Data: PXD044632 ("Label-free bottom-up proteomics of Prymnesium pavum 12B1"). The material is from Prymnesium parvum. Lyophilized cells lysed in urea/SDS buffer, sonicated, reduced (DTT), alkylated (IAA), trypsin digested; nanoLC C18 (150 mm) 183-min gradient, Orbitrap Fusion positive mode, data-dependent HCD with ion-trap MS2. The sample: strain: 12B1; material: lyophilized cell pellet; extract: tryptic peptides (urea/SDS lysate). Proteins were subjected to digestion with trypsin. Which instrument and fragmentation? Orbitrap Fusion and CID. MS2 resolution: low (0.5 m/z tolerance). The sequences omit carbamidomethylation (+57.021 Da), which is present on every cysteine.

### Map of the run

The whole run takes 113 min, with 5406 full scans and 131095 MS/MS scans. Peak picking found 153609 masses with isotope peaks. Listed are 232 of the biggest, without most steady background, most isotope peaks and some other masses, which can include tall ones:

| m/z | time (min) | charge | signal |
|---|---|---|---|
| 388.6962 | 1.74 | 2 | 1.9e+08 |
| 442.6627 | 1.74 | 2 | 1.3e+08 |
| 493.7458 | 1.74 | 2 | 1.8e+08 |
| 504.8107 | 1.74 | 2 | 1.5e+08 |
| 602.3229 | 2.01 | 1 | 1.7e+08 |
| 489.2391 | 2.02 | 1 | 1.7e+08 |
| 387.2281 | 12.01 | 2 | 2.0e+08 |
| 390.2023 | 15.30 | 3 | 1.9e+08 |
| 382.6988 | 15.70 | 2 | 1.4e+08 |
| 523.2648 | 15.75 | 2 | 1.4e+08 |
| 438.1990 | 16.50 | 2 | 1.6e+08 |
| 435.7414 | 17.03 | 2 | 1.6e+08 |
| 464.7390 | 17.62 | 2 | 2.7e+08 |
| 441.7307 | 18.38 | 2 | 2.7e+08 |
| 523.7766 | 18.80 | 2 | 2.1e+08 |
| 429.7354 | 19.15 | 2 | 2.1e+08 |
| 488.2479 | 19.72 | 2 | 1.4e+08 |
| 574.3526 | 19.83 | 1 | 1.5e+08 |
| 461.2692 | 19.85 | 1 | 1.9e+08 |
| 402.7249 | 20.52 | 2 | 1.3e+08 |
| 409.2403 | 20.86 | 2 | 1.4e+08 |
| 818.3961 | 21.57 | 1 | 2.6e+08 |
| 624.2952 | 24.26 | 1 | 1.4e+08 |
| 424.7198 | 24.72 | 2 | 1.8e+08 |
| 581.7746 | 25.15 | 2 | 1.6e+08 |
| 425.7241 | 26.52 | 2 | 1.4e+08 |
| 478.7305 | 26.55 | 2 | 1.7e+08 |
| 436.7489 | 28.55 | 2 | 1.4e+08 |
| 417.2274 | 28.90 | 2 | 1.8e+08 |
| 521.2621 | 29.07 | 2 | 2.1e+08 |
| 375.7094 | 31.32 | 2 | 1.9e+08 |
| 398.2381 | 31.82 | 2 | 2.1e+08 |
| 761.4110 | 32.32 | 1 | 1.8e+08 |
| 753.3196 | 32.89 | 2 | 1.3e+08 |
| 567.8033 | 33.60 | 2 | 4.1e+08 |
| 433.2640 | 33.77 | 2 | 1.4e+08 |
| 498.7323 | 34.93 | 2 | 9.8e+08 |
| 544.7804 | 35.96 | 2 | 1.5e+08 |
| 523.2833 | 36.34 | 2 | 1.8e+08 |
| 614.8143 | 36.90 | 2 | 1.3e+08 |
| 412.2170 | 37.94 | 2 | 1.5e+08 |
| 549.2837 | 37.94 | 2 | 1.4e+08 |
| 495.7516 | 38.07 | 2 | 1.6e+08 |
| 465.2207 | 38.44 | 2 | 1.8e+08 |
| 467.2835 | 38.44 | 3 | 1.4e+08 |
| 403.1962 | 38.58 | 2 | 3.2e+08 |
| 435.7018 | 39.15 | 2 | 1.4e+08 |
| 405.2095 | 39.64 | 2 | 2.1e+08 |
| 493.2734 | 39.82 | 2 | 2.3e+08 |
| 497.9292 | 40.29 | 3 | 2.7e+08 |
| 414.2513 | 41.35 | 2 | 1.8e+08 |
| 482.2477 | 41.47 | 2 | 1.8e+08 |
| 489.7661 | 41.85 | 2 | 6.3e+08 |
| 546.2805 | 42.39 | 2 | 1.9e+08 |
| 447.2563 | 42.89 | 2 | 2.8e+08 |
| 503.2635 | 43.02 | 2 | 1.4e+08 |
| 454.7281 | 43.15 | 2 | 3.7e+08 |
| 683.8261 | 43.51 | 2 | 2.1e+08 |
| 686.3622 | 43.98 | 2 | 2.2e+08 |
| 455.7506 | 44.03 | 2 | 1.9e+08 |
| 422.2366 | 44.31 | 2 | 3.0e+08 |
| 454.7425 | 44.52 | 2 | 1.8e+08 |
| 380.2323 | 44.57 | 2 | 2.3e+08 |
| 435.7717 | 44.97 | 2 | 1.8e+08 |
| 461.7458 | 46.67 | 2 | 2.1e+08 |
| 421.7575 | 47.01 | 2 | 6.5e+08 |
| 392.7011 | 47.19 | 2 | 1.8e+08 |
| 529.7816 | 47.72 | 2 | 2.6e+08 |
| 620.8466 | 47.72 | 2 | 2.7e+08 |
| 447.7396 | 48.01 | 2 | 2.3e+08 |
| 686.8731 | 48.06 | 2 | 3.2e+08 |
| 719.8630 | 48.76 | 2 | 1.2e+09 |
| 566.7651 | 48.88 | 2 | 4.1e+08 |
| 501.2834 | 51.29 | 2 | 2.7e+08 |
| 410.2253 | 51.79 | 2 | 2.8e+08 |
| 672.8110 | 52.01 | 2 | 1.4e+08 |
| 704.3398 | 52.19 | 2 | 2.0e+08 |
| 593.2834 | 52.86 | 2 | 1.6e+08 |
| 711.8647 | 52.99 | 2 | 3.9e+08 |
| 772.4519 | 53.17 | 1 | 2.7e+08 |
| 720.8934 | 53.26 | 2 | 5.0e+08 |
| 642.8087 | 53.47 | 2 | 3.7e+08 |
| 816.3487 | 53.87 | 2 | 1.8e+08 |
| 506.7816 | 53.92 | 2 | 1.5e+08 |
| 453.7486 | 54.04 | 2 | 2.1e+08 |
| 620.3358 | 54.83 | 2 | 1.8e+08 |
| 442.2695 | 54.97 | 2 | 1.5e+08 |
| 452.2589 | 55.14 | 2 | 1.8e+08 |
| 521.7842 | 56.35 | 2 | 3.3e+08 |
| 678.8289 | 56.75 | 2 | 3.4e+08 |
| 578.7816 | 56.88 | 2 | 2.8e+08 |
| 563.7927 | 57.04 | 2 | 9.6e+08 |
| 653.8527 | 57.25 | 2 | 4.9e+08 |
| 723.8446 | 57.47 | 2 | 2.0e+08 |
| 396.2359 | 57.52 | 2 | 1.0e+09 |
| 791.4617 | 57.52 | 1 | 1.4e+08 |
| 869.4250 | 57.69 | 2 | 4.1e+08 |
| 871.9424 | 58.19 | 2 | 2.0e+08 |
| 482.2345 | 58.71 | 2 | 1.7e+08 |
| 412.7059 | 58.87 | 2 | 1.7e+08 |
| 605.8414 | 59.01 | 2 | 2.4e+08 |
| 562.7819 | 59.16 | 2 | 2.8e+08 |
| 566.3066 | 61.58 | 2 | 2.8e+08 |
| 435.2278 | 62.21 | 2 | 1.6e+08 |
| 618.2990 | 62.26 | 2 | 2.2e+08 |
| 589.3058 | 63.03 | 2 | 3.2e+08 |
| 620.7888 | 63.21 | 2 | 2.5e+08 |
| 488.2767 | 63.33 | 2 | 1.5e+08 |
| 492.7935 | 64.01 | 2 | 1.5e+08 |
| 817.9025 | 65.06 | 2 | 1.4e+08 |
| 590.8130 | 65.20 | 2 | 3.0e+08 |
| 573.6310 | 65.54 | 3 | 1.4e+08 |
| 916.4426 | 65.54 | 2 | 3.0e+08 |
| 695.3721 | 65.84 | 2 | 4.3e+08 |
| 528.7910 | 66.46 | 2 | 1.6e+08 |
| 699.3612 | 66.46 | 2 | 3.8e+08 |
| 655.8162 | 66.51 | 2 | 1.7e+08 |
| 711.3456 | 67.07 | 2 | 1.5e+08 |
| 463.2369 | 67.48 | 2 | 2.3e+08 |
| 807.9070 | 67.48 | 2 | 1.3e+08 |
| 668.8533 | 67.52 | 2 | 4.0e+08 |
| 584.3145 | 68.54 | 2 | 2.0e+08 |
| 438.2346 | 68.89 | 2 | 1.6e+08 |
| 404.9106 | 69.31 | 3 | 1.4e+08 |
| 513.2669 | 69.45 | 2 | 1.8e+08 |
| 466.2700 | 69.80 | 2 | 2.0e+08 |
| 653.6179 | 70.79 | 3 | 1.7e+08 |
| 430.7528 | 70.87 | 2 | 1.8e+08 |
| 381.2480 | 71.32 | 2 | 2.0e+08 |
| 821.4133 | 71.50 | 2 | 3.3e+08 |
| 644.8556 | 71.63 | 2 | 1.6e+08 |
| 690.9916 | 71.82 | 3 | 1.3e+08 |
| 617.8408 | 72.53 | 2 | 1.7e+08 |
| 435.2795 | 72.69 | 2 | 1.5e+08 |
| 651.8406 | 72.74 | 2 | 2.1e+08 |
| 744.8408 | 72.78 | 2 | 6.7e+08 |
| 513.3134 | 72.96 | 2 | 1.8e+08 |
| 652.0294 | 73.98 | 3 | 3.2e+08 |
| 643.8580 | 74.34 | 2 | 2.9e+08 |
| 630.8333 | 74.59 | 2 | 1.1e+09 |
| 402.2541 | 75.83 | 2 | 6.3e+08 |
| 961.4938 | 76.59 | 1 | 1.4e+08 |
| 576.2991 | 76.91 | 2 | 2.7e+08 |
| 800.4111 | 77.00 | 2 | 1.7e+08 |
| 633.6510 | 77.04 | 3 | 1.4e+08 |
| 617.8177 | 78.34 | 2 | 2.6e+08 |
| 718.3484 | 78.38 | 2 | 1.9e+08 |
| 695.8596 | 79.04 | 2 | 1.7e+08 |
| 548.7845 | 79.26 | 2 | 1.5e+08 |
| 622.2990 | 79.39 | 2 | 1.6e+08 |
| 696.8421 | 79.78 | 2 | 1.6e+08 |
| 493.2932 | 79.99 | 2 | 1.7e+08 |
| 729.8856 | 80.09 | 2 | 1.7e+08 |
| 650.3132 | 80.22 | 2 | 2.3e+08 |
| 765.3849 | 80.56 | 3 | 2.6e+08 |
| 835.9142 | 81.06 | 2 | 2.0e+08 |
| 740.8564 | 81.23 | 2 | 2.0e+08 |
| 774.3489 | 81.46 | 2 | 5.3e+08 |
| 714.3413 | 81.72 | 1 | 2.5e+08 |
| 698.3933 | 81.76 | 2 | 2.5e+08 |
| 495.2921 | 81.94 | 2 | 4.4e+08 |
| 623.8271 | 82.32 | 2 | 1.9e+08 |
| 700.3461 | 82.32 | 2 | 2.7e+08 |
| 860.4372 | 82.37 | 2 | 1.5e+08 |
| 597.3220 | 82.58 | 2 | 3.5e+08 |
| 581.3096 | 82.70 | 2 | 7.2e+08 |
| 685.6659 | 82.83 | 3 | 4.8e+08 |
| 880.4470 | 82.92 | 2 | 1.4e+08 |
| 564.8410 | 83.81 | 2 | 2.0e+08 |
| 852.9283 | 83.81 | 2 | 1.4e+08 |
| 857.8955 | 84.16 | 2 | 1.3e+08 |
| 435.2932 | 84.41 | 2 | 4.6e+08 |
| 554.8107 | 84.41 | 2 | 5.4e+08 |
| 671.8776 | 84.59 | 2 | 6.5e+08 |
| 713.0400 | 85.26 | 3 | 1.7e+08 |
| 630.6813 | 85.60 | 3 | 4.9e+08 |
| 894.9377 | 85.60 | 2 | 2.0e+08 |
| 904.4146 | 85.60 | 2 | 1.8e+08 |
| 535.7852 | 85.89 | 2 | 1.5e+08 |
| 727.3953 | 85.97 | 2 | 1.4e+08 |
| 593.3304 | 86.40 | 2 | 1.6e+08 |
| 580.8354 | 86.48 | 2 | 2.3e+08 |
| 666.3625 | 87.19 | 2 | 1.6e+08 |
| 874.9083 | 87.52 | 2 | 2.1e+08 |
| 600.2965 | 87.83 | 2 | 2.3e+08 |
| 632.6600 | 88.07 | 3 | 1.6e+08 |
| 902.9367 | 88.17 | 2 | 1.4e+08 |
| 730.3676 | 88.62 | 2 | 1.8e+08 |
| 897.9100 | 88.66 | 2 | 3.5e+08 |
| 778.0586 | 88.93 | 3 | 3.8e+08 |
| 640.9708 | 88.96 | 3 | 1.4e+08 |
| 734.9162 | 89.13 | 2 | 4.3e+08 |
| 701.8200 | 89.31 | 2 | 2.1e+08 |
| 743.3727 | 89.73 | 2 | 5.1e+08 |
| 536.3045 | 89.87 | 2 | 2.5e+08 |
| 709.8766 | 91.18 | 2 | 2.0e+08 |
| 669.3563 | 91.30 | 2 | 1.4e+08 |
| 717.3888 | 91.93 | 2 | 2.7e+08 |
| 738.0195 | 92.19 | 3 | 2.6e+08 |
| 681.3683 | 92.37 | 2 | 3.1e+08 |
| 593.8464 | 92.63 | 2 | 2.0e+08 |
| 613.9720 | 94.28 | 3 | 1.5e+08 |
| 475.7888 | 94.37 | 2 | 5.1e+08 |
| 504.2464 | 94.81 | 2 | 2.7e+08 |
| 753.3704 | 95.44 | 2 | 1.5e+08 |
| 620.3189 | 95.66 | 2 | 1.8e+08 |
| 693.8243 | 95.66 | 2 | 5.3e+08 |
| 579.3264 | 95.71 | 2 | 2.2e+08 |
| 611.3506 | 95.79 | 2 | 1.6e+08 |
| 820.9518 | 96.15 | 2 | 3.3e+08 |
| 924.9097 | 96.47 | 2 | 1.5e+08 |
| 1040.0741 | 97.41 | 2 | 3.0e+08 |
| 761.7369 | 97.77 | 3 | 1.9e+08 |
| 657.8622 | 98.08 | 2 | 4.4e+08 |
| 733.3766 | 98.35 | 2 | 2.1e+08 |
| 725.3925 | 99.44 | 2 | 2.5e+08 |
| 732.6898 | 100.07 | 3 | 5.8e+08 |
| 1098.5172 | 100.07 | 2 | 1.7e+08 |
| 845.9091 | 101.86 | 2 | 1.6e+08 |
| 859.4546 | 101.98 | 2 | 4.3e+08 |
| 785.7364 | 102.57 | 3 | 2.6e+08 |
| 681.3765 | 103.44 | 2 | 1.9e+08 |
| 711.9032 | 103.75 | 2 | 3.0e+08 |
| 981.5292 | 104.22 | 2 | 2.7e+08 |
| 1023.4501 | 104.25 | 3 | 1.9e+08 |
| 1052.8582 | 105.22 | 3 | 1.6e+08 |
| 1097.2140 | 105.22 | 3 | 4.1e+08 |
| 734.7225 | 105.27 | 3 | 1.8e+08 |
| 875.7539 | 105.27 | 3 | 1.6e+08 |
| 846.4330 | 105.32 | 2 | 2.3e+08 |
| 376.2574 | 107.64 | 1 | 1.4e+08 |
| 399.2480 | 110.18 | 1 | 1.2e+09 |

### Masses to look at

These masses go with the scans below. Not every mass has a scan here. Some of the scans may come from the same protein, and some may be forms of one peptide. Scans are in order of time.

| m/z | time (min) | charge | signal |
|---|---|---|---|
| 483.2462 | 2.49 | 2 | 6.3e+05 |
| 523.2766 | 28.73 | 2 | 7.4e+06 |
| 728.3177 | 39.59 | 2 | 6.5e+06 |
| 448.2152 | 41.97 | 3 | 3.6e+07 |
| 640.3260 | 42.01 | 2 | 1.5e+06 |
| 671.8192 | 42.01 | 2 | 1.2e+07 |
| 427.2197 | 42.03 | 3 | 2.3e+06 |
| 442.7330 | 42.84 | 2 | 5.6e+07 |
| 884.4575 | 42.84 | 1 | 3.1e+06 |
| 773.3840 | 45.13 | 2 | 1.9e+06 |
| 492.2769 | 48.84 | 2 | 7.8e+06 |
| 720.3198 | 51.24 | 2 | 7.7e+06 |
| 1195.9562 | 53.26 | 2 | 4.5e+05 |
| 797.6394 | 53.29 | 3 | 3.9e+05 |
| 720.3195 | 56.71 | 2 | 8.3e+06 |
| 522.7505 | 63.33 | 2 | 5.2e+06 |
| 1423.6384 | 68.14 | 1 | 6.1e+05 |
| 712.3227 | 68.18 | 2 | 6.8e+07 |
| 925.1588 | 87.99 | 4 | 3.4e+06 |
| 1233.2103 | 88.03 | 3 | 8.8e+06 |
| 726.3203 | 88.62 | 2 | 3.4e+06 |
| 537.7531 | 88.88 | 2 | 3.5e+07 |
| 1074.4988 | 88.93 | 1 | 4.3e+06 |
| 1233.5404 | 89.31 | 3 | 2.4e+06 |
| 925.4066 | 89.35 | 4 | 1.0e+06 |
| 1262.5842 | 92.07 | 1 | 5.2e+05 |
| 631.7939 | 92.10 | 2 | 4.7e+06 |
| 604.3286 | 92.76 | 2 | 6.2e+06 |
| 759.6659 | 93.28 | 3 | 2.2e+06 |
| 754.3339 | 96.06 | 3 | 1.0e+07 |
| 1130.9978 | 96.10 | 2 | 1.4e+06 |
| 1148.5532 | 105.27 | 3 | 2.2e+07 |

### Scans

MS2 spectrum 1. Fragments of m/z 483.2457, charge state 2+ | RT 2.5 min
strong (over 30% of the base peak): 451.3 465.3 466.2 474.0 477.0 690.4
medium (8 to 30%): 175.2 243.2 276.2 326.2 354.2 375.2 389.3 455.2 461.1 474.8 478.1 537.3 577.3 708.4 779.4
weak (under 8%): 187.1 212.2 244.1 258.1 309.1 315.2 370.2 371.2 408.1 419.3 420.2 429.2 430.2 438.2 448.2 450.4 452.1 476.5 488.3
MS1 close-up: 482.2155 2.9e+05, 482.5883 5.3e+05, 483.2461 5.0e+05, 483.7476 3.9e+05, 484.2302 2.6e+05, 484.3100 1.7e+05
Potential peptides: {"M(+15.99)KLVCGNK": "90%"}
Protein: Uncharacterized protein (AB1Y20_022952, A0AB34JFN5)
Peak identities:
243.2: y2-H2O
258.1: b2-H2O
276.2: b2
389.3: b3
474.0: p-H2O++
488.3: b4
577.3: y5
690.4: y6

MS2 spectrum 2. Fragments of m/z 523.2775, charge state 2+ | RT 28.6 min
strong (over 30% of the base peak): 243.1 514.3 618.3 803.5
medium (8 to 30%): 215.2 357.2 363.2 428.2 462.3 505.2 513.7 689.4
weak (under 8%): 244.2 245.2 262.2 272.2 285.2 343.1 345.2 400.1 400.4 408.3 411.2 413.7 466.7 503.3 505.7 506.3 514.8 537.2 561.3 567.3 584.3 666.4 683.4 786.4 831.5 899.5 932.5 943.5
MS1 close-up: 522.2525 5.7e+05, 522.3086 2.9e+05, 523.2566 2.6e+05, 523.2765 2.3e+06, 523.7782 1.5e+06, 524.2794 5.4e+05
Potential peptides: {"LENAGVVTDK": "99%"}
Protein: Glutathione-disulfide reductase (AB1Y20_002319, A0AB34JAR2)
Peak identities:
215.2: a2
243.1: b2
262.2: y2
345.2: y3-H2O
357.2: b3
363.2: y3
411.2: b4-NH3
428.2: b4
462.3: y4
466.7: y9++
514.3: p-H2O++
561.3: y5
567.3: b6-NH3
584.3: b6
618.3: y6
666.4: b7-NH3
683.4: b7
689.4: y7
786.4: y8-NH3
803.5: y8
899.5: b9
932.5: y9

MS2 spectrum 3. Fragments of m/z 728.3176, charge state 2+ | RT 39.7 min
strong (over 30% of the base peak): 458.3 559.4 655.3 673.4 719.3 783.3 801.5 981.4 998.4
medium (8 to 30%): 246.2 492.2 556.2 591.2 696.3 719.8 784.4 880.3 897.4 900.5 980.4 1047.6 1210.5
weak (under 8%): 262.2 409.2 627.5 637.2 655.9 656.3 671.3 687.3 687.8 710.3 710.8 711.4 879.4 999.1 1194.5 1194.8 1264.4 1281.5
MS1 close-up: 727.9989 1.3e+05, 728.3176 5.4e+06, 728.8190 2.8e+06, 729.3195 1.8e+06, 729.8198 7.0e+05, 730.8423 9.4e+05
Potential peptides: {"GGM(+15.99)M(+15.99)FVQNTPDAR": "99%"}
Protein: Uncharacterized protein (AB1Y20_022952, A0AB34JFN5)
Peak identities:
246.2: y2
262.2: b3
409.2: b4
458.3: y4
556.2: b5
559.4: y5
637.2: b6-H2O
655.3: b6
671.3: y11++
673.4: y6
719.3: p-H2O++
783.3: b7
801.5: y7
879.4: b8-H2O
880.3: b8-NH3
897.4: b8
900.5: y8
980.4: b9-H2O
981.4: b9-NH3
998.4: b9
1047.6: y9
1194.5: y10
1210.5: b11
1264.4: b12-NH3
1281.5: b12

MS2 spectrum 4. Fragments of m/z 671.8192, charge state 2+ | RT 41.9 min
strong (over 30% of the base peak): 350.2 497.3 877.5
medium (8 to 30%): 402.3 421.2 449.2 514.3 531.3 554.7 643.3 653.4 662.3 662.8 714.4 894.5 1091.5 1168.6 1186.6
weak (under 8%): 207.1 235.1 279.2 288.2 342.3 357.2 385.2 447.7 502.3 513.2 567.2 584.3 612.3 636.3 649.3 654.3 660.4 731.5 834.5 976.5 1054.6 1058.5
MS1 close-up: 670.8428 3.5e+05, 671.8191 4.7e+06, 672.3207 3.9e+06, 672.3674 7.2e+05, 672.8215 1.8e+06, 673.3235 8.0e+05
Potential peptides: {"AYDVYAEEARR": "99%"}
Protein: Uncharacterized protein (AB1Y20_022952, A0AB34JFN5)
Peak identities:
207.1: a2
235.1: b2
350.2: b3
357.2: y6-H2O++
385.2: y3-NH3
402.3: y3
421.2: a4
447.7: y7++
449.2: b4
497.3: y8++
513.2: y4-H2O
514.3: y4-NH3
531.3: y4
554.7: y9++
584.3: a5
612.3: b5
636.3: y10++
643.3: y5-NH3
660.4: y5
662.8: p-H2O++
714.4: y6-NH3
731.5: y6
877.5: y7-NH3
894.5: y7
976.5: y8-NH3
1091.5: y9-NH3
1168.6: b10

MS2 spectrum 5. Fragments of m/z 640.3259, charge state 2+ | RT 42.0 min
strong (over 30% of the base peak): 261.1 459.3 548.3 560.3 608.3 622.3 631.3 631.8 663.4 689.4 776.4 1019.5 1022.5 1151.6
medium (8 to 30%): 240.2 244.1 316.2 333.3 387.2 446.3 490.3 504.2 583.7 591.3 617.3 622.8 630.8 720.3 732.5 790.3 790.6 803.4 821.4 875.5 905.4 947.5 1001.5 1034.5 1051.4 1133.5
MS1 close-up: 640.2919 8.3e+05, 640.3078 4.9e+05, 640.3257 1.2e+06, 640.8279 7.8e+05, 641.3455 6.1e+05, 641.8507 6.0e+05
Potential peptides: {"KEFGEENISVK": "99%"}
Protein: Glutathione-disulfide reductase (AB1Y20_002319, A0AB34JAR2)
Peak identities:
240.2: b2-H2O
316.2: y3-NH3
333.3: y3
387.2: b3-H2O
446.3: y4
560.3: y5
591.3: b5
631.3: p-H2O++
689.4: y6
720.3: b6
875.5: y8
947.5: b8
1022.5: y9
1034.5: b9
1133.5: b10
1151.6: y10

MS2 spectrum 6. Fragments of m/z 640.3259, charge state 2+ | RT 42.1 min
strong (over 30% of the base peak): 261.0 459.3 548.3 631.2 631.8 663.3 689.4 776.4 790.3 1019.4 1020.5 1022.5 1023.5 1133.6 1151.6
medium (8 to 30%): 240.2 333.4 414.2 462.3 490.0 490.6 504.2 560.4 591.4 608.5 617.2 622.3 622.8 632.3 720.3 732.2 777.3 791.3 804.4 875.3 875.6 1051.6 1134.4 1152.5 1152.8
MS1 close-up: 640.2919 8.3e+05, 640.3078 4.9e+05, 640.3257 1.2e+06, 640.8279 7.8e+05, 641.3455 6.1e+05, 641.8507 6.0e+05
The same precursor as scan 5 and at about the same time. Shared peaks include that scan's b6, b10, y3, y5, y6, y8, y9 and y10.
Potential peptides: {"KEFGEENISVK": "99%"}
Protein: Glutathione-disulfide reductase (AB1Y20_002319, A0AB34JAR2)
Peak identities:
240.2: b2-H2O
333.4: y3
462.3: b4
560.4: y5
591.4: b5
631.8: p-H2O++
689.4: y6
720.3: b6
875.6: y8
1022.5: y9
1023.5: y9 isotope
1133.6: b10
1134.4: b10 isotope
1151.6: y10
1152.5: y10 isotope

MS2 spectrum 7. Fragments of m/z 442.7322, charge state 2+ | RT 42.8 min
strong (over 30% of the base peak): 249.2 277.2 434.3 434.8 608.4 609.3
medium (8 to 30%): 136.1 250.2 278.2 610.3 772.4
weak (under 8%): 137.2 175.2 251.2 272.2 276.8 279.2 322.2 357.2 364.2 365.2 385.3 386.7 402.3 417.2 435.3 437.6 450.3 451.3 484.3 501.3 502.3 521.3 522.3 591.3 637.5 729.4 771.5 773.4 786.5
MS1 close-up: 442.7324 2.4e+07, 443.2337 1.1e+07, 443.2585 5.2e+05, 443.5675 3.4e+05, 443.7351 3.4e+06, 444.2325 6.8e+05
Potential peptides: {"IYSAQFR": "99%"}
Protein: Uncharacterized protein (AB1Y20_022952, A0AB34JFN5)
Peak identities:
136.1: imm(Y)
175.2: y1
249.2: a2
277.2: b2
322.2: y2
364.2: b3
417.2: b4-H2O
450.3: y3
521.3: y4
608.4: y5

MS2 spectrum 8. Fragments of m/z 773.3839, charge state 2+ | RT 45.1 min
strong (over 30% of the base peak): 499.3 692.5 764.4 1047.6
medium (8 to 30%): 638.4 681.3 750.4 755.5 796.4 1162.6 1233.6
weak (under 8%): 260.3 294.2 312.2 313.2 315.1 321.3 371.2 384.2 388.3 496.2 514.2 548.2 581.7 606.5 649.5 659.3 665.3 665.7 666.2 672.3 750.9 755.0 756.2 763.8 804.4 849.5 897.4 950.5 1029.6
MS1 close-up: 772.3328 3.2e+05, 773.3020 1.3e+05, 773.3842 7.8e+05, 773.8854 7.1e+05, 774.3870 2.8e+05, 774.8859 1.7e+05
Potential peptides: {"LAQADPTVTTCGGVR": "99%"}
Protein: Uncharacterized protein (AB1Y20_022952, A0AB34JFN5)
Peak identities:
371.2: y4-NH3
384.2: b4
388.3: y4
499.3: b5
548.2: y5
581.7: y11++
649.5: y6
672.3: y13-H2O++
681.3: y13++
750.4: y7
764.4: p-H2O++
796.4: b8
849.5: y8
897.4: b9
950.5: y9
1029.6: y10-H2O
1047.6: y10
1162.6: y11
1233.6: y12

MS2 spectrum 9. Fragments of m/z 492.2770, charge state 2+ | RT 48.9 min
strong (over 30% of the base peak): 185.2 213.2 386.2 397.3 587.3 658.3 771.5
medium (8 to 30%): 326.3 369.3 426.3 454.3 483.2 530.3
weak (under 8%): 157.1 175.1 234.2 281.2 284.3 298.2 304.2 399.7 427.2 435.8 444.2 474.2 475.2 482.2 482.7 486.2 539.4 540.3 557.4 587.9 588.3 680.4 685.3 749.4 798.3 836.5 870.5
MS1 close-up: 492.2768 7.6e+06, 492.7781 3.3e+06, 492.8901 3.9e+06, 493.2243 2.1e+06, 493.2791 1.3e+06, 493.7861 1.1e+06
Potential peptides: {"LVLAGPEER": "99%"}
Protein: Glutathione-disulfide reductase (AB1Y20_002319, A0AB34JAR2)
Peak identities:
157.1: y1-H2O
175.1: y1
185.2: a2
213.2: b2
298.2: a3
304.2: y2
326.3: b3
369.3: a4
386.2: y7++
397.3: b4
426.3: a5
435.8: y8++
454.3: b5
483.2: p-H2O++
530.3: y4
587.3: y5
658.3: y6
680.4: b7
771.5: y7

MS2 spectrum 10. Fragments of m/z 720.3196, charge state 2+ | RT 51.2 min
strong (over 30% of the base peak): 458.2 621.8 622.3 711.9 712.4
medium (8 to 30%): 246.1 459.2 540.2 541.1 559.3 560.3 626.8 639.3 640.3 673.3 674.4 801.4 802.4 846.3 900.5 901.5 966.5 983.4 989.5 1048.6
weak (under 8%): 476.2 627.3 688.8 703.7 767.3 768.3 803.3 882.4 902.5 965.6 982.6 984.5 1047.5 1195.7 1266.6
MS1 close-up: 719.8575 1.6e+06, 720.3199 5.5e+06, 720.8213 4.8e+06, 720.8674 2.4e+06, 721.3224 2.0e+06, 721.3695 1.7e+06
Against scan 3, the neutral mass is about 16.00 Da lighter. Shared peaks include that scan's y2, y4, y5, y6, y7, y8 and y9. Moved by the same mass: that scan's b5 to 540.2, b6 to 639.3, b7 to 767.3, b9 to 982.6.
Potential peptides: {"GGM(+15.99)MFVQNTPDAR": "55%", "GGMM(+15.99)FVQNTPDAR": "40%"}
Protein: Uncharacterized protein (AB1Y20_022952, A0AB34JFN5)
Peak identities under the best match:
246.1: y2
458.2: y4
459.2: y4 isotope
540.2: b5
559.3: y5
639.3: b6
673.3: y6
767.3: b7
801.4: y7
882.4: y8-H2O
900.5: y8
982.6: b9
1047.5: y9

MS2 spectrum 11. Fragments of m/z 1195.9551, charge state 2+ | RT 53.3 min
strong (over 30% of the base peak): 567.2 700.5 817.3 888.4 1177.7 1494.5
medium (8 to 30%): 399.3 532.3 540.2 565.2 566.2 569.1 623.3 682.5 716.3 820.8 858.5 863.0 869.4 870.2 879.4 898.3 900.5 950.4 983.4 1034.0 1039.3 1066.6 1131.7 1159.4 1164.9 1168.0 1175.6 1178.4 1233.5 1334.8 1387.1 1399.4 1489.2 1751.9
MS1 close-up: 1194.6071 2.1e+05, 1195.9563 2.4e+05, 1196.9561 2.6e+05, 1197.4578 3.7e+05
Potential peptides: {"ASGFYNGAECTCNAAGTCQSAGH": "90%"}
Protein: Uncharacterized protein (AB1Y20_022952, A0AB34JFN5)
Peak identities:
623.3: b6-NH3
817.3: y8
869.4: a9
879.4: b9-H2O
888.4: y9
1039.3: b10-H2O
1233.5: y12
1494.5: y14
1751.9: y17

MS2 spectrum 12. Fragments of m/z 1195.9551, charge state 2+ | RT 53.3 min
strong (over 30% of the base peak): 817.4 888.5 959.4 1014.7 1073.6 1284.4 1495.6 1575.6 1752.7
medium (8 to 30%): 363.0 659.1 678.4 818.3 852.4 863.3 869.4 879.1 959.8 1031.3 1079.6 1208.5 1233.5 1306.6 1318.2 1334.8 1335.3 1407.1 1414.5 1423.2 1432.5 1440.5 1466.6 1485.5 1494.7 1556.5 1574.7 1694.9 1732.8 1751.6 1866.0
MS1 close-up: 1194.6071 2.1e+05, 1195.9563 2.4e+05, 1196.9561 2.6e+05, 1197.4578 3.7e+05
Same precursor as scan 11 and at about the same time. The peaks in common include that scan's y8, y9, y12, y14 and y17.
Potential peptides: {"ASGFYNGAECTCNAAGTCQSAGH": "99%"}
Protein: Uncharacterized protein (AB1Y20_022952, A0AB34JFN5)
Peak identities:
363.0: b4
659.1: y6 or y13-H2O++
817.4: y8
818.3: y8 isotope
869.4: a9
888.5: y9
959.4: y10
1014.7: y19++
1073.6: y11
1079.6: y20-H2O++
1233.5: y12
1334.8: y13
1414.5: b13-H2O
1432.5: b13
1485.5: b14-H2O
1494.7: y14
1556.5: b15-H2O
1574.7: b15
1694.9: y16
1732.8: b17
1751.6: y17
1866.0: y18

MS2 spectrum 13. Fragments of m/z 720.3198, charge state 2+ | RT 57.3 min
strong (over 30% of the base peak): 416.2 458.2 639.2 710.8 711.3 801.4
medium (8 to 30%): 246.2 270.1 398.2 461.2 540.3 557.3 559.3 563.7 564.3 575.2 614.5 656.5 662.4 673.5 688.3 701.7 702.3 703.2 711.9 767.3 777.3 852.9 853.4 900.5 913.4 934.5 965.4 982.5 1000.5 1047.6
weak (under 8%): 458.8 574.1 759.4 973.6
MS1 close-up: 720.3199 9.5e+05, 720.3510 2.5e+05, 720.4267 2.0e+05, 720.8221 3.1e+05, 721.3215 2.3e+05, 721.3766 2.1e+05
Compared with scan 3, the neutral mass is about 16.00 Da lighter. Recurring here: that scan's y2, y4, y5, y6, y7, y8 and y9. Moved by the same mass: that scan's b5 to 540.3, b6 to 639.2, b7 to 767.3, b9 to 982.5.
Potential peptides: {"GGM(+15.99)MFVQNTPDAR": "55%", "GGMM(+15.99)FVQNTPDAR": "45%"}
Protein: Uncharacterized protein (AB1Y20_022952, A0AB34JFN5)
Peak identities under the best match:
246.2: y2
458.2: y4
540.3: b5
559.3: y5
639.2: b6
673.5: y6
711.3: p-H2O++
767.3: b7
801.4: y7
900.5: y8
965.4: b9-NH3
982.5: b9
1047.6: y9

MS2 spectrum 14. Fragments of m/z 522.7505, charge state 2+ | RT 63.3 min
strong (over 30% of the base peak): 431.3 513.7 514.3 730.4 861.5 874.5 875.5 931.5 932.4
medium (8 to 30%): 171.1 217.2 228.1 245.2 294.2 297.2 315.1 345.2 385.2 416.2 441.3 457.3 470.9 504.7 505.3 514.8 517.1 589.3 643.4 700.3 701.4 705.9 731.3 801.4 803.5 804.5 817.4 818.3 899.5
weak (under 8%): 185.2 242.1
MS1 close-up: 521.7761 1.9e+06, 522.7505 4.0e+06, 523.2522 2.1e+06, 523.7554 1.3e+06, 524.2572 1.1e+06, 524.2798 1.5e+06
Potential peptides: {"IGGSSSDFFK": "99%"}
Protein: Uncharacterized protein (AB1Y20_022952, A0AB34JFN5)
Peak identities:
171.1: b2
228.1: b3
294.2: y2
297.2: b4-H2O
315.1: b4
441.3: y3
513.7: p-H2O++
643.4: y5
730.4: y6
731.3: y6 isotope
817.4: y7
874.5: y8
875.5: y8 isotope
931.5: y9
932.4: y9 isotope

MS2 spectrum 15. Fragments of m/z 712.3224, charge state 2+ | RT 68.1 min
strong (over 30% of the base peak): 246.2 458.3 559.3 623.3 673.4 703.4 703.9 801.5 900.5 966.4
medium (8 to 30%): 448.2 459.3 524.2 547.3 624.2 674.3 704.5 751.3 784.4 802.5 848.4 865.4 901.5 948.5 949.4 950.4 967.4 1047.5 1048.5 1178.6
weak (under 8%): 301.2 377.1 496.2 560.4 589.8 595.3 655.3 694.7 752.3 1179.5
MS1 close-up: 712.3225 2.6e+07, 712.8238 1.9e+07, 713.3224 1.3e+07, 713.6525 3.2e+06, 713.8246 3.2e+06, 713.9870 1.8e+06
Relative to scan 3, the neutral mass is about 31.99 Da lighter. Recurring here: scan 3's y2, y4, y5, y6, y7, y8 and y9. Moved by the same mass: that scan's b4 to 377.1, b5 to 524.2, b6 to 623.3, b7 to 751.3, b8 to 865.4.
Potential peptides: {"GGMMFVQNTPDAR": "99%"}
Protein: Uncharacterized protein (AB1Y20_022952, A0AB34JFN5)
Peak identities:
246.2: y2
377.1: b4
458.3: y4
459.3: y4 isotope
496.2: a5
524.2: b5
559.3: y5
560.4: y5 isotope
589.8: y10++
595.3: a6
623.3: b6
624.2: b6 isotope
673.4: y6
674.3: y6 isotope
703.4: p-H2O++
751.3: b7
752.3: b7 isotope
784.4: y7-NH3
801.5: y7
802.5: y7 isotope
848.4: b8-NH3
865.4: b8
900.5: y8
901.5: y8 isotope
948.5: b9-H2O
949.4: b9-NH3
950.4: b9-NH3 isotope
966.4: b9
967.4: b9 isotope
1047.5: y9
1048.5: y9 isotope
1178.6: y10 or b11

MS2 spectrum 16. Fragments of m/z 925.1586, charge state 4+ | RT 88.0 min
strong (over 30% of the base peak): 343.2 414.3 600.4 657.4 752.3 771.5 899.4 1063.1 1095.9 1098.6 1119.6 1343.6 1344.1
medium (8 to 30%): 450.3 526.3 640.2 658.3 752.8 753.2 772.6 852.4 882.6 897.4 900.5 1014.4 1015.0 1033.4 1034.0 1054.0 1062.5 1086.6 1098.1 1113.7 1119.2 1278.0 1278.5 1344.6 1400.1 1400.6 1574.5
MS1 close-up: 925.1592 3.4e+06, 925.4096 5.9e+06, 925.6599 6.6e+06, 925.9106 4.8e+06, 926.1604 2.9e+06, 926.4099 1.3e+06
Potential peptides: {"ASGFYNGAECTCNAAGTCQSAGHISIIQNGWAPAR": "90%"}
Protein: Uncharacterized protein (AB1Y20_022952, A0AB34JFN5)
Peak identities:
343.2: y3
414.3: y4
450.3: y8++
526.3: b5
600.4: y5
640.2: b6
657.4: y6
658.3: y6 isotope
752.3: b14++
771.5: y7
772.6: y7 isotope
897.4: b9
899.4: y8
900.5: y8 isotope
1034.0: y19++
1062.5: y20++
1098.1: y21++
1278.0: b25-H2O++
1343.6: b26++
1400.1: b27++
1574.5: b15

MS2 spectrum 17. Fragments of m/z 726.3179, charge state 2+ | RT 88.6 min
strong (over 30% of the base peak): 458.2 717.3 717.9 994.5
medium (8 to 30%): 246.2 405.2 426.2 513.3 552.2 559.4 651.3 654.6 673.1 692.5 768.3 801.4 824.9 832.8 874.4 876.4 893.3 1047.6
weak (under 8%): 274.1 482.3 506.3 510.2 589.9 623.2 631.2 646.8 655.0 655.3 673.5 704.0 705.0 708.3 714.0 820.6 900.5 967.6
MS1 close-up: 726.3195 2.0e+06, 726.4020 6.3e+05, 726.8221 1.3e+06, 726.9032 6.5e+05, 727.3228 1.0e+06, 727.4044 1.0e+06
Against scan 15, this peptide measures about 27.99 Da heavier. Recurring here: that scan's y2, y4, y5, y6, y7, y8, y9 and y10++. Moved by the same mass: that scan's b4 to 405.2, b5 to 552.2, b6 to 651.3, b8 to 893.3, b9 to 994.5.
Potential peptides: {"(+27.99)-GGMMFVQNTPDAR": "90%"}
Protein: Uncharacterized protein (AB1Y20_022952, A0AB34JFN5)
Peak identities:
246.2: y2
274.1: b3
405.2: b4
458.2: y4
552.2: b5
559.4: y5
589.9: y10++
623.2: a6
651.3: b6
673.5: y6
717.3: p-H2O++
801.4: y7
876.4: b8-NH3
893.3: b8
900.5: y8
994.5: b9
1047.6: y9

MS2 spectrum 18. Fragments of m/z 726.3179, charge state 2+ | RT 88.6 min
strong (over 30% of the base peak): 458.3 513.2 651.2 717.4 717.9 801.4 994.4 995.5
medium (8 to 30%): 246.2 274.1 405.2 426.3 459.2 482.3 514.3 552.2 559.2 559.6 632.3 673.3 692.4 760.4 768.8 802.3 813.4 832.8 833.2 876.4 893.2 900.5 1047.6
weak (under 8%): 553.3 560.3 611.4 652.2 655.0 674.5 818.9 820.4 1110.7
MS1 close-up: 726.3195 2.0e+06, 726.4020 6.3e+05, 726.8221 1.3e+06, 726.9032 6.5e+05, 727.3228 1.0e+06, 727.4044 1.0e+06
The same precursor as scan 17 and at about the same time. Recurring here: that scan's b9, y2, y4, y5, y6, y7, y8 and y9.
Potential peptides: {"(+27.99)-GGMMFVQNTPDAR": "90%"}
Protein: Uncharacterized protein (AB1Y20_022952, A0AB34JFN5)
Peak identities:
246.2: y2
274.1: b3
405.2: b4
458.3: y4
459.2: y4 isotope
552.2: b5
553.3: b5 isotope
559.2: y5
651.2: b6
652.2: b6 isotope
673.3: y6
674.5: y6 isotope
717.4: p-H2O++
801.4: y7
802.3: y7 isotope
876.4: b8-NH3
900.5: y8
994.4: b9
995.5: b9 isotope
1047.6: y9

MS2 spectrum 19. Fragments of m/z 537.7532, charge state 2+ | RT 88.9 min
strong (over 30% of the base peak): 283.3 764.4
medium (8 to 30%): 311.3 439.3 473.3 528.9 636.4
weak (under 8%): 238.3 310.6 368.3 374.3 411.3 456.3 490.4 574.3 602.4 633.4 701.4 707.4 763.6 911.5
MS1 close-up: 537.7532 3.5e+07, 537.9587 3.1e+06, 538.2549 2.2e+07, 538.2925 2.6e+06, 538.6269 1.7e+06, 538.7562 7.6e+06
Potential peptides: {"YFGAYVFAH": "99%"}
Protein: Uncharacterized protein (AB1Y20_022952, A0AB34JFN5)
Peak identities:
283.3: a2
311.3: b2
368.3: b3
374.3: y3
411.3: a4
439.3: b4
473.3: y4
528.9: p-H2O++
574.3: a5
602.4: b5
636.4: y5
701.4: b6
707.4: y6
764.4: y7
911.5: y8

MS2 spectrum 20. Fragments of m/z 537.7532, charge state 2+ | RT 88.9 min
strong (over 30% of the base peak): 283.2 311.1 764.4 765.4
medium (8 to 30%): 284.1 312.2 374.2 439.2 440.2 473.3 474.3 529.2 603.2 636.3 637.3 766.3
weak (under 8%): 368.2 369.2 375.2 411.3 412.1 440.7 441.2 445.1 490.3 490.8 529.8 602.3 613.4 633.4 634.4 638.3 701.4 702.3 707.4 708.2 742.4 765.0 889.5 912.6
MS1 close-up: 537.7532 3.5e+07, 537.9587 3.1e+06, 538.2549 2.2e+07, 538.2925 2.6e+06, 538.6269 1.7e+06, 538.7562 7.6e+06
The same precursor as scan 19 and at about the same time. The peaks in common include scan 19's b4, b5, b6, y3, y4, y5, y6 and y7.
Potential peptides: {"YFGAYVFAH": "99%"}
Protein: Uncharacterized protein (AB1Y20_022952, A0AB34JFN5)
Peak identities:
283.2: a2
311.1: b2
368.2: b3
374.2: y3
411.3: a4
439.2: b4
473.3: y4
602.3: b5
636.3: y5
701.4: b6
707.4: y6
764.4: y7

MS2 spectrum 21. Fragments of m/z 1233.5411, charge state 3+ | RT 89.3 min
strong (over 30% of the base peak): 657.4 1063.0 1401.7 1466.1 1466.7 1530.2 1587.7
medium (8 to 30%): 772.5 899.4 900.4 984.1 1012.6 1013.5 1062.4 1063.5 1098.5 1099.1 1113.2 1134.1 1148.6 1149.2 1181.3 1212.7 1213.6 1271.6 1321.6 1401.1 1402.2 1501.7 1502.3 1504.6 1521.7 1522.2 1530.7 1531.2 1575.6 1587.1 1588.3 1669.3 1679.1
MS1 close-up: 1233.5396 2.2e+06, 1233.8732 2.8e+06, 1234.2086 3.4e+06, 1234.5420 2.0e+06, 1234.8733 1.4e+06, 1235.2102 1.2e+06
Relative to scan 16, this peptide measures about 1.00 Da heavier. Recurring here: that scan's y6, y20++ and y21++.
Potential peptides: {"ASGFYNGAECTCNAAGTCQSAGHISIIQN(+0.98)GWAPAR": "90%"}
Protein: Uncharacterized protein (AB1Y20_022952, A0AB34JFN5)
Peak identities:
657.4: y6
772.5: y7
984.1: y18++
1013.5: y9
1063.0: y20++
1098.5: y21++
1113.2: y31+++
1134.1: y22++
1181.3: y33+++
1213.6: y11
1321.6: y25++
1401.7: y26++
1466.1: y27++
1501.7: y28++
1530.2: y29++
1587.1: y30++
1679.1: b32++ or y16

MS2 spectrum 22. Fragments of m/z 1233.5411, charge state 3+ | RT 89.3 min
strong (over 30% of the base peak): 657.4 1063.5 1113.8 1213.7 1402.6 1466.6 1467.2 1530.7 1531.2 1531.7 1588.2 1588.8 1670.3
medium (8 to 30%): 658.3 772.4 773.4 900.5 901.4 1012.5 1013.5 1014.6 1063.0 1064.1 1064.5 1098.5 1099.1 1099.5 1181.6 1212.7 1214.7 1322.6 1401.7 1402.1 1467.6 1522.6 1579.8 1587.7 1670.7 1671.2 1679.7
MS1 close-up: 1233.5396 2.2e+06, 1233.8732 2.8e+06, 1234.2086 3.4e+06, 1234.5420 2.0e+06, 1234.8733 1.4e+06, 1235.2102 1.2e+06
Potential peptides: {"ASGFYNGAECTCNAAGTCQSAGHISIIQN(+0.98)GWAPAR": "50%"}
Protein: Uncharacterized protein (AB1Y20_022952, A0AB34JFN5), if the peptide is right
Peak identities:
657.4: y6
772.4: y7
900.5: y8
901.4: y8 isotope
1013.5: y9
1014.6: y9 isotope
1063.5: y20++
1098.5: y21++
1213.7: y11
1214.7: y11 isotope
1402.1: y26++
1466.6: y27++
1587.7: y30++

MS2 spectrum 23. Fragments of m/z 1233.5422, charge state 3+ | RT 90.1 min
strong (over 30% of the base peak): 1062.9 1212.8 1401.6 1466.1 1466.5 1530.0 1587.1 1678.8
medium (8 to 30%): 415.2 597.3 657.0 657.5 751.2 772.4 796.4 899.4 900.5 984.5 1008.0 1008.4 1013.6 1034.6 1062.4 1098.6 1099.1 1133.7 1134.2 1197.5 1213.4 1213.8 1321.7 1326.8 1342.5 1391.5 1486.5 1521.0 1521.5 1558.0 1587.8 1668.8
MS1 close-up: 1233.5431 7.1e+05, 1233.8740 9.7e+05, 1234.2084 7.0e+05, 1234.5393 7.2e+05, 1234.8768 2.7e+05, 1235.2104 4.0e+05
The same precursor as scan 21. Shared peaks include scan 21's y20++, y21++, y22++, y25++, y26++, y27++, y29++ and y30++.
Potential peptides: {"ASGFYNGAECTCNAAGTCQSAGHISIIQN(+0.98)GWAPAR": "95%"}
Protein: Uncharacterized protein (AB1Y20_022952, A0AB34JFN5)
Peak identities:
657.5: y6
772.4: y7
796.4: y15++
900.5: y8
1013.6: y9
1034.6: y19++
1062.9: y20++
1098.6: y21++
1134.2: y22++
1321.7: y25++
1326.8: y12
1401.6: y26++
1466.1: y27++
1486.5: b14-NH3
1521.5: b29++ or y29-H2O++
1530.0: y29++
1587.1: y30++
1668.8: y31++
1678.8: y16 or b32++

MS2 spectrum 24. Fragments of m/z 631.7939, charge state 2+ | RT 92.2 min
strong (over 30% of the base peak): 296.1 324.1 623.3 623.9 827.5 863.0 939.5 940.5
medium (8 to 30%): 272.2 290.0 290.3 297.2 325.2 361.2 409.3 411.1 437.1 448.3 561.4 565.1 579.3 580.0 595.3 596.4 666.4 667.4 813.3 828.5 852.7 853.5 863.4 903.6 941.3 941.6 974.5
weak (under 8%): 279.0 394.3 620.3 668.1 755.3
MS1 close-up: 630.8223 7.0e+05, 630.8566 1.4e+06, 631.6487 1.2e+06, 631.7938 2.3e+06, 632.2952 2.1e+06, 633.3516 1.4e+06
Potential peptides: {"CYSWAFSITK": "99%"}
Protein: Uncharacterized protein (AB1Y20_022952, A0AB34JFN5)
Peak identities:
296.1: a2
324.1: b2
361.2: y3
411.1: b3
448.3: y4
579.3: b4-H2O
595.3: y5
666.4: y6
939.5: y8

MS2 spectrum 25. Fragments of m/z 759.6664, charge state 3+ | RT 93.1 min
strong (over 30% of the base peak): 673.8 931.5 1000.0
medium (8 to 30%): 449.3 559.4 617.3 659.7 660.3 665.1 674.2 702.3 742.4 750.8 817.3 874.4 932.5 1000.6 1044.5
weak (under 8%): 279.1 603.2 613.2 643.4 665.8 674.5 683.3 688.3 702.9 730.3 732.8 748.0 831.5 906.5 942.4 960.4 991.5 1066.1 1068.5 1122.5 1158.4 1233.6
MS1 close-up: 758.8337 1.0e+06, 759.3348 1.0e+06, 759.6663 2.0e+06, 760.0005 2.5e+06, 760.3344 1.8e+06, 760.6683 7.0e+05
Potential peptides: {"M(+15.99)MPDYHGLSANIGGSSSDFFK": "45%", "MM(+15.99)PDYHGLSANIGGSSSDFFK": "45%"}
Protein: Uncharacterized protein (AB1Y20_022952, A0AB34JFN5)
Peak identities under the best match:
279.1: b2
617.3: b11++
643.4: y5
665.1: b12-H2O++ or b12-NH3++
673.8: b12++
702.3: b13++
730.3: y6
817.3: y7
874.4: y8
931.5: y9
932.5: y9 isotope
942.4: y18-H2O++
1000.0: y19++
1044.5: y10
1158.4: y11
1233.6: b11

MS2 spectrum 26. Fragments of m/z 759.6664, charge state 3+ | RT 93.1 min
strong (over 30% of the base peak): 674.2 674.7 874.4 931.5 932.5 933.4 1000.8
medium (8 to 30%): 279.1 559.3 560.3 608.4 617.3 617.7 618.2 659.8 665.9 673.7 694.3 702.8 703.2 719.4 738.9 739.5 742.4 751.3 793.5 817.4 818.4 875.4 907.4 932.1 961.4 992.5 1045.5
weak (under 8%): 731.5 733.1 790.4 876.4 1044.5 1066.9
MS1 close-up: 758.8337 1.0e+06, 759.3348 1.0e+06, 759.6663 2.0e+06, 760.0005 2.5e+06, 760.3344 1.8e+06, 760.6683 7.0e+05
Potential peptides: {"M(+15.99)MPDYHGLSANIGGSSSDFFK": "50%", "MM(+15.99)PDYHGLSANIGGSSSDFFK": "40%"}
Protein: Uncharacterized protein (AB1Y20_022952, A0AB34JFN5)
Peak identities under the best match:
279.1: b2
560.3: b10++
608.4: b11-H2O++
617.7: b11++
674.2: b12++
702.8: b13++
817.4: y7
874.4: y8
931.5: y9
961.4: b8
992.5: b19++
1044.5: y10

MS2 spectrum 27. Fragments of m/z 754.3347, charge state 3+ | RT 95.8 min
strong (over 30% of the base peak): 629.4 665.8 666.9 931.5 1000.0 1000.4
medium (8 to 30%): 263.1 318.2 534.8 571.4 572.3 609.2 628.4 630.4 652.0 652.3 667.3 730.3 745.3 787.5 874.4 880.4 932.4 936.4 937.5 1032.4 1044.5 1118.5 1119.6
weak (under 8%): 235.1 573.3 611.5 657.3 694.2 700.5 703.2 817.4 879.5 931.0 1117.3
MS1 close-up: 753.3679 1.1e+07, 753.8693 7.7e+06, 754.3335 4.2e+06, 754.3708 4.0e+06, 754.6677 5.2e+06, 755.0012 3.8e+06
Compared with scan 14, the neutral mass is about 1216.50 Da heavier. Shared peaks include scan 14's y6, y7, y8 and y9.
Potential peptides: {"MMPDYHGLSANIGGSSSDFFK": "90%"}
Protein: Uncharacterized protein (AB1Y20_022952, A0AB34JFN5)
Peak identities:
235.1: a2
263.1: b2
609.2: b11++
665.8: b12++
666.9: y19+++
694.2: b13++
730.3: y6
817.4: y7
874.4: y8
931.5: y9
932.4: y9 isotope
1000.0: y19++
1032.4: b9
1044.5: y10

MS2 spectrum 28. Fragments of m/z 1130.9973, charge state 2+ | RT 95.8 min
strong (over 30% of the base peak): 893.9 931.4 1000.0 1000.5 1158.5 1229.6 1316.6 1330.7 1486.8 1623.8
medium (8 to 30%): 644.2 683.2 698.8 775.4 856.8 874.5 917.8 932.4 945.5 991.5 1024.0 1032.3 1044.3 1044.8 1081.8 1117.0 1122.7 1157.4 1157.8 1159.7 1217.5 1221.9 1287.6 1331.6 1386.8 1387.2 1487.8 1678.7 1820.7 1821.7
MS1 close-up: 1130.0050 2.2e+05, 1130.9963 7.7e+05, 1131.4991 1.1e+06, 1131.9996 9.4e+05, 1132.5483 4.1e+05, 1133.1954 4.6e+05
Same neutral mass as scan 27, at another charge and at about the same time. Recurring here: that scan's b9, y8, y9 and y19++.
Potential peptides: {"MMPDYHGLSANIGGSSSDFFK": "99%"}
Protein: Uncharacterized protein (AB1Y20_022952, A0AB34JFN5)
Peak identities:
775.4: b6
874.5: y8
893.9: y17++
931.4: y9
932.4: y9 isotope
945.5: b8
1000.0: y19++
1032.3: b9
1158.5: y11
1159.7: y11 isotope
1217.5: b11
1229.6: y12
1316.6: y13
1330.7: b12
1331.6: b12 isotope
1486.8: y15
1487.8: y15 isotope
1623.8: y16
1820.7: b18
1821.7: b18 isotope

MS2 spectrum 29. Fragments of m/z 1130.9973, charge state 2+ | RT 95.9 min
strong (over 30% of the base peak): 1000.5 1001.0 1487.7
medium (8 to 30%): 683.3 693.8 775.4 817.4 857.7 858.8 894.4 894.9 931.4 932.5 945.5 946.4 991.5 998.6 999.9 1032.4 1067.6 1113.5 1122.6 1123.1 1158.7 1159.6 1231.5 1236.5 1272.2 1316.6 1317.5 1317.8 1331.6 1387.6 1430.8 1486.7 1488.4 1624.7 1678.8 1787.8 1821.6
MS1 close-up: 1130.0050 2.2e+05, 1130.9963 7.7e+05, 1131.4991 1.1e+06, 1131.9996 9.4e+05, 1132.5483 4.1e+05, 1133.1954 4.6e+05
The same precursor as scan 28 and at about the same time. Shared peaks include scan 28's b6, b8, b9, y9, y11, y13, y15 and y19++.
Potential peptides: {"MMPDYHGLSANIGGSSSDFFK": "90%"}
Protein: Uncharacterized protein (AB1Y20_022952, A0AB34JFN5)
Peak identities:
775.4: b6
817.4: y7
931.4: y9
945.5: b8
999.9: y19++
1032.4: b9
1158.7: y11
1316.6: y13
1387.6: b13
1486.7: y15

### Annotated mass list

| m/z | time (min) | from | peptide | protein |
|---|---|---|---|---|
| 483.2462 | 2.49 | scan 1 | M(+15.99)KLVCGNK | Uncharacterized protein (A0AB34JFN5) |
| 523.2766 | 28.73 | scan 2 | LENAGVVTDK | Glutathione-disulfide reductase (A0AB34JAR2) |
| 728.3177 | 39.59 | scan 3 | GGM(+15.99)M(+15.99)FVQNTPDAR | Uncharacterized protein (A0AB34JFN5) |
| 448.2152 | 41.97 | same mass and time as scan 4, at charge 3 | AYDVYAEEARR | Uncharacterized protein (A0AB34JFN5) |
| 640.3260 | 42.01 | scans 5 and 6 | KEFGEENISVK | Glutathione-disulfide reductase (A0AB34JAR2) |
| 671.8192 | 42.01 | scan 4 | AYDVYAEEARR | Uncharacterized protein (A0AB34JFN5) |
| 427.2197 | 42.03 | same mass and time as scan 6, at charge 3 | KEFGEENISVK | Glutathione-disulfide reductase (A0AB34JAR2) |
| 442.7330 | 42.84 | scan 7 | IYSAQFR | Uncharacterized protein (A0AB34JFN5) |
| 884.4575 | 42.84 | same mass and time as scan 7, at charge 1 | IYSAQFR | Uncharacterized protein (A0AB34JFN5) |
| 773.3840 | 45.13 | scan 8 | LAQADPTVTTCGGVR | Uncharacterized protein (A0AB34JFN5) |
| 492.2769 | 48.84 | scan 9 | LVLAGPEER | Glutathione-disulfide reductase (A0AB34JAR2) |
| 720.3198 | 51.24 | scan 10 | GGM(+15.99)MFVQNTPDAR (site uncertain) | Uncharacterized protein (A0AB34JFN5) |
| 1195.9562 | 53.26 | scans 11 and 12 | ASGFYNGAECTCNAAGTCQSAGH | Uncharacterized protein (A0AB34JFN5) |
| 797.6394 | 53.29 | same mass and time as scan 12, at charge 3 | ASGFYNGAECTCNAAGTCQSAGH | Uncharacterized protein (A0AB34JFN5) |
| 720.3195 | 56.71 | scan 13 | GGM(+15.99)MFVQNTPDAR (site uncertain) | Uncharacterized protein (A0AB34JFN5) |
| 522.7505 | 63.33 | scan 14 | IGGSSSDFFK | Uncharacterized protein (A0AB34JFN5) |
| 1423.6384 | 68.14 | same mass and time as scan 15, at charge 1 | GGMMFVQNTPDAR | Uncharacterized protein (A0AB34JFN5) |
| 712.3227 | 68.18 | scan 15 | GGMMFVQNTPDAR | Uncharacterized protein (A0AB34JFN5) |
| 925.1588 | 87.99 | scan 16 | ASGFYNGAECTCNAAGTCQSAGHISIIQNGWAPAR | Uncharacterized protein (A0AB34JFN5) |
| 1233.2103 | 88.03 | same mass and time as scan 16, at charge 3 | ASGFYNGAECTCNAAGTCQSAGHISIIQNGWAPAR | Uncharacterized protein (A0AB34JFN5) |
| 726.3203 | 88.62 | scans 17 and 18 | (+27.99)-GGMMFVQNTPDAR | Uncharacterized protein (A0AB34JFN5) |
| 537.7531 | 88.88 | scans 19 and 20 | YFGAYVFAH | Uncharacterized protein (A0AB34JFN5) |
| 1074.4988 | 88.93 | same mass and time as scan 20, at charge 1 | YFGAYVFAH | Uncharacterized protein (A0AB34JFN5) |
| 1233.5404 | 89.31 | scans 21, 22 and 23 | ASGFYNGAECTCNAAGTCQSAGHISIIQN(+0.98)GWAPAR | Uncharacterized protein (A0AB34JFN5) |
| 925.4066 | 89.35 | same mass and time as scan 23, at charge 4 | ASGFYNGAECTCNAAGTCQSAGHISIIQN(+0.98)GWAPAR | Uncharacterized protein (A0AB34JFN5) |
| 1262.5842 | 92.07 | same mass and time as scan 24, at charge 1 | CYSWAFSITK | Uncharacterized protein (A0AB34JFN5) |
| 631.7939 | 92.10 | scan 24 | CYSWAFSITK | Uncharacterized protein (A0AB34JFN5) |
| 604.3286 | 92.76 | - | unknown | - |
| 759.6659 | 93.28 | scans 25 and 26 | M(+15.99)MPDYHGLSANIGGSSSDFFK (site uncertain) | Uncharacterized protein (A0AB34JFN5) |
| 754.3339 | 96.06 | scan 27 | MMPDYHGLSANIGGSSSDFFK | Uncharacterized protein (A0AB34JFN5) |
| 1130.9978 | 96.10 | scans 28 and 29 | MMPDYHGLSANIGGSSSDFFK | Uncharacterized protein (A0AB34JFN5) |
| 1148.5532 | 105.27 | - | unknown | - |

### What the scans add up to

- Scans 1, 3, 4, 7, 8, 10, 11, 12, 13, 14, 15, 16, 17, 18, 19, 20, 21, 23, 24, 25, 26, 27, 28 and 29: 11 peptides of Uncharacterized protein (AB1Y20_022952, A0AB34JFN5). These scans cover residues 82-96, 320-354, 427-456, 537-566 and 607-625 of its 709 residues. Scan 22 may belong here too.
- Scans 2, 5, 6 and 9: 3 peptides of Glutathione-disulfide reductase (AB1Y20_002319, A0AB34JAR2). These scans cover residues 299-308, 389-399 and 423-431 of its 531 residues.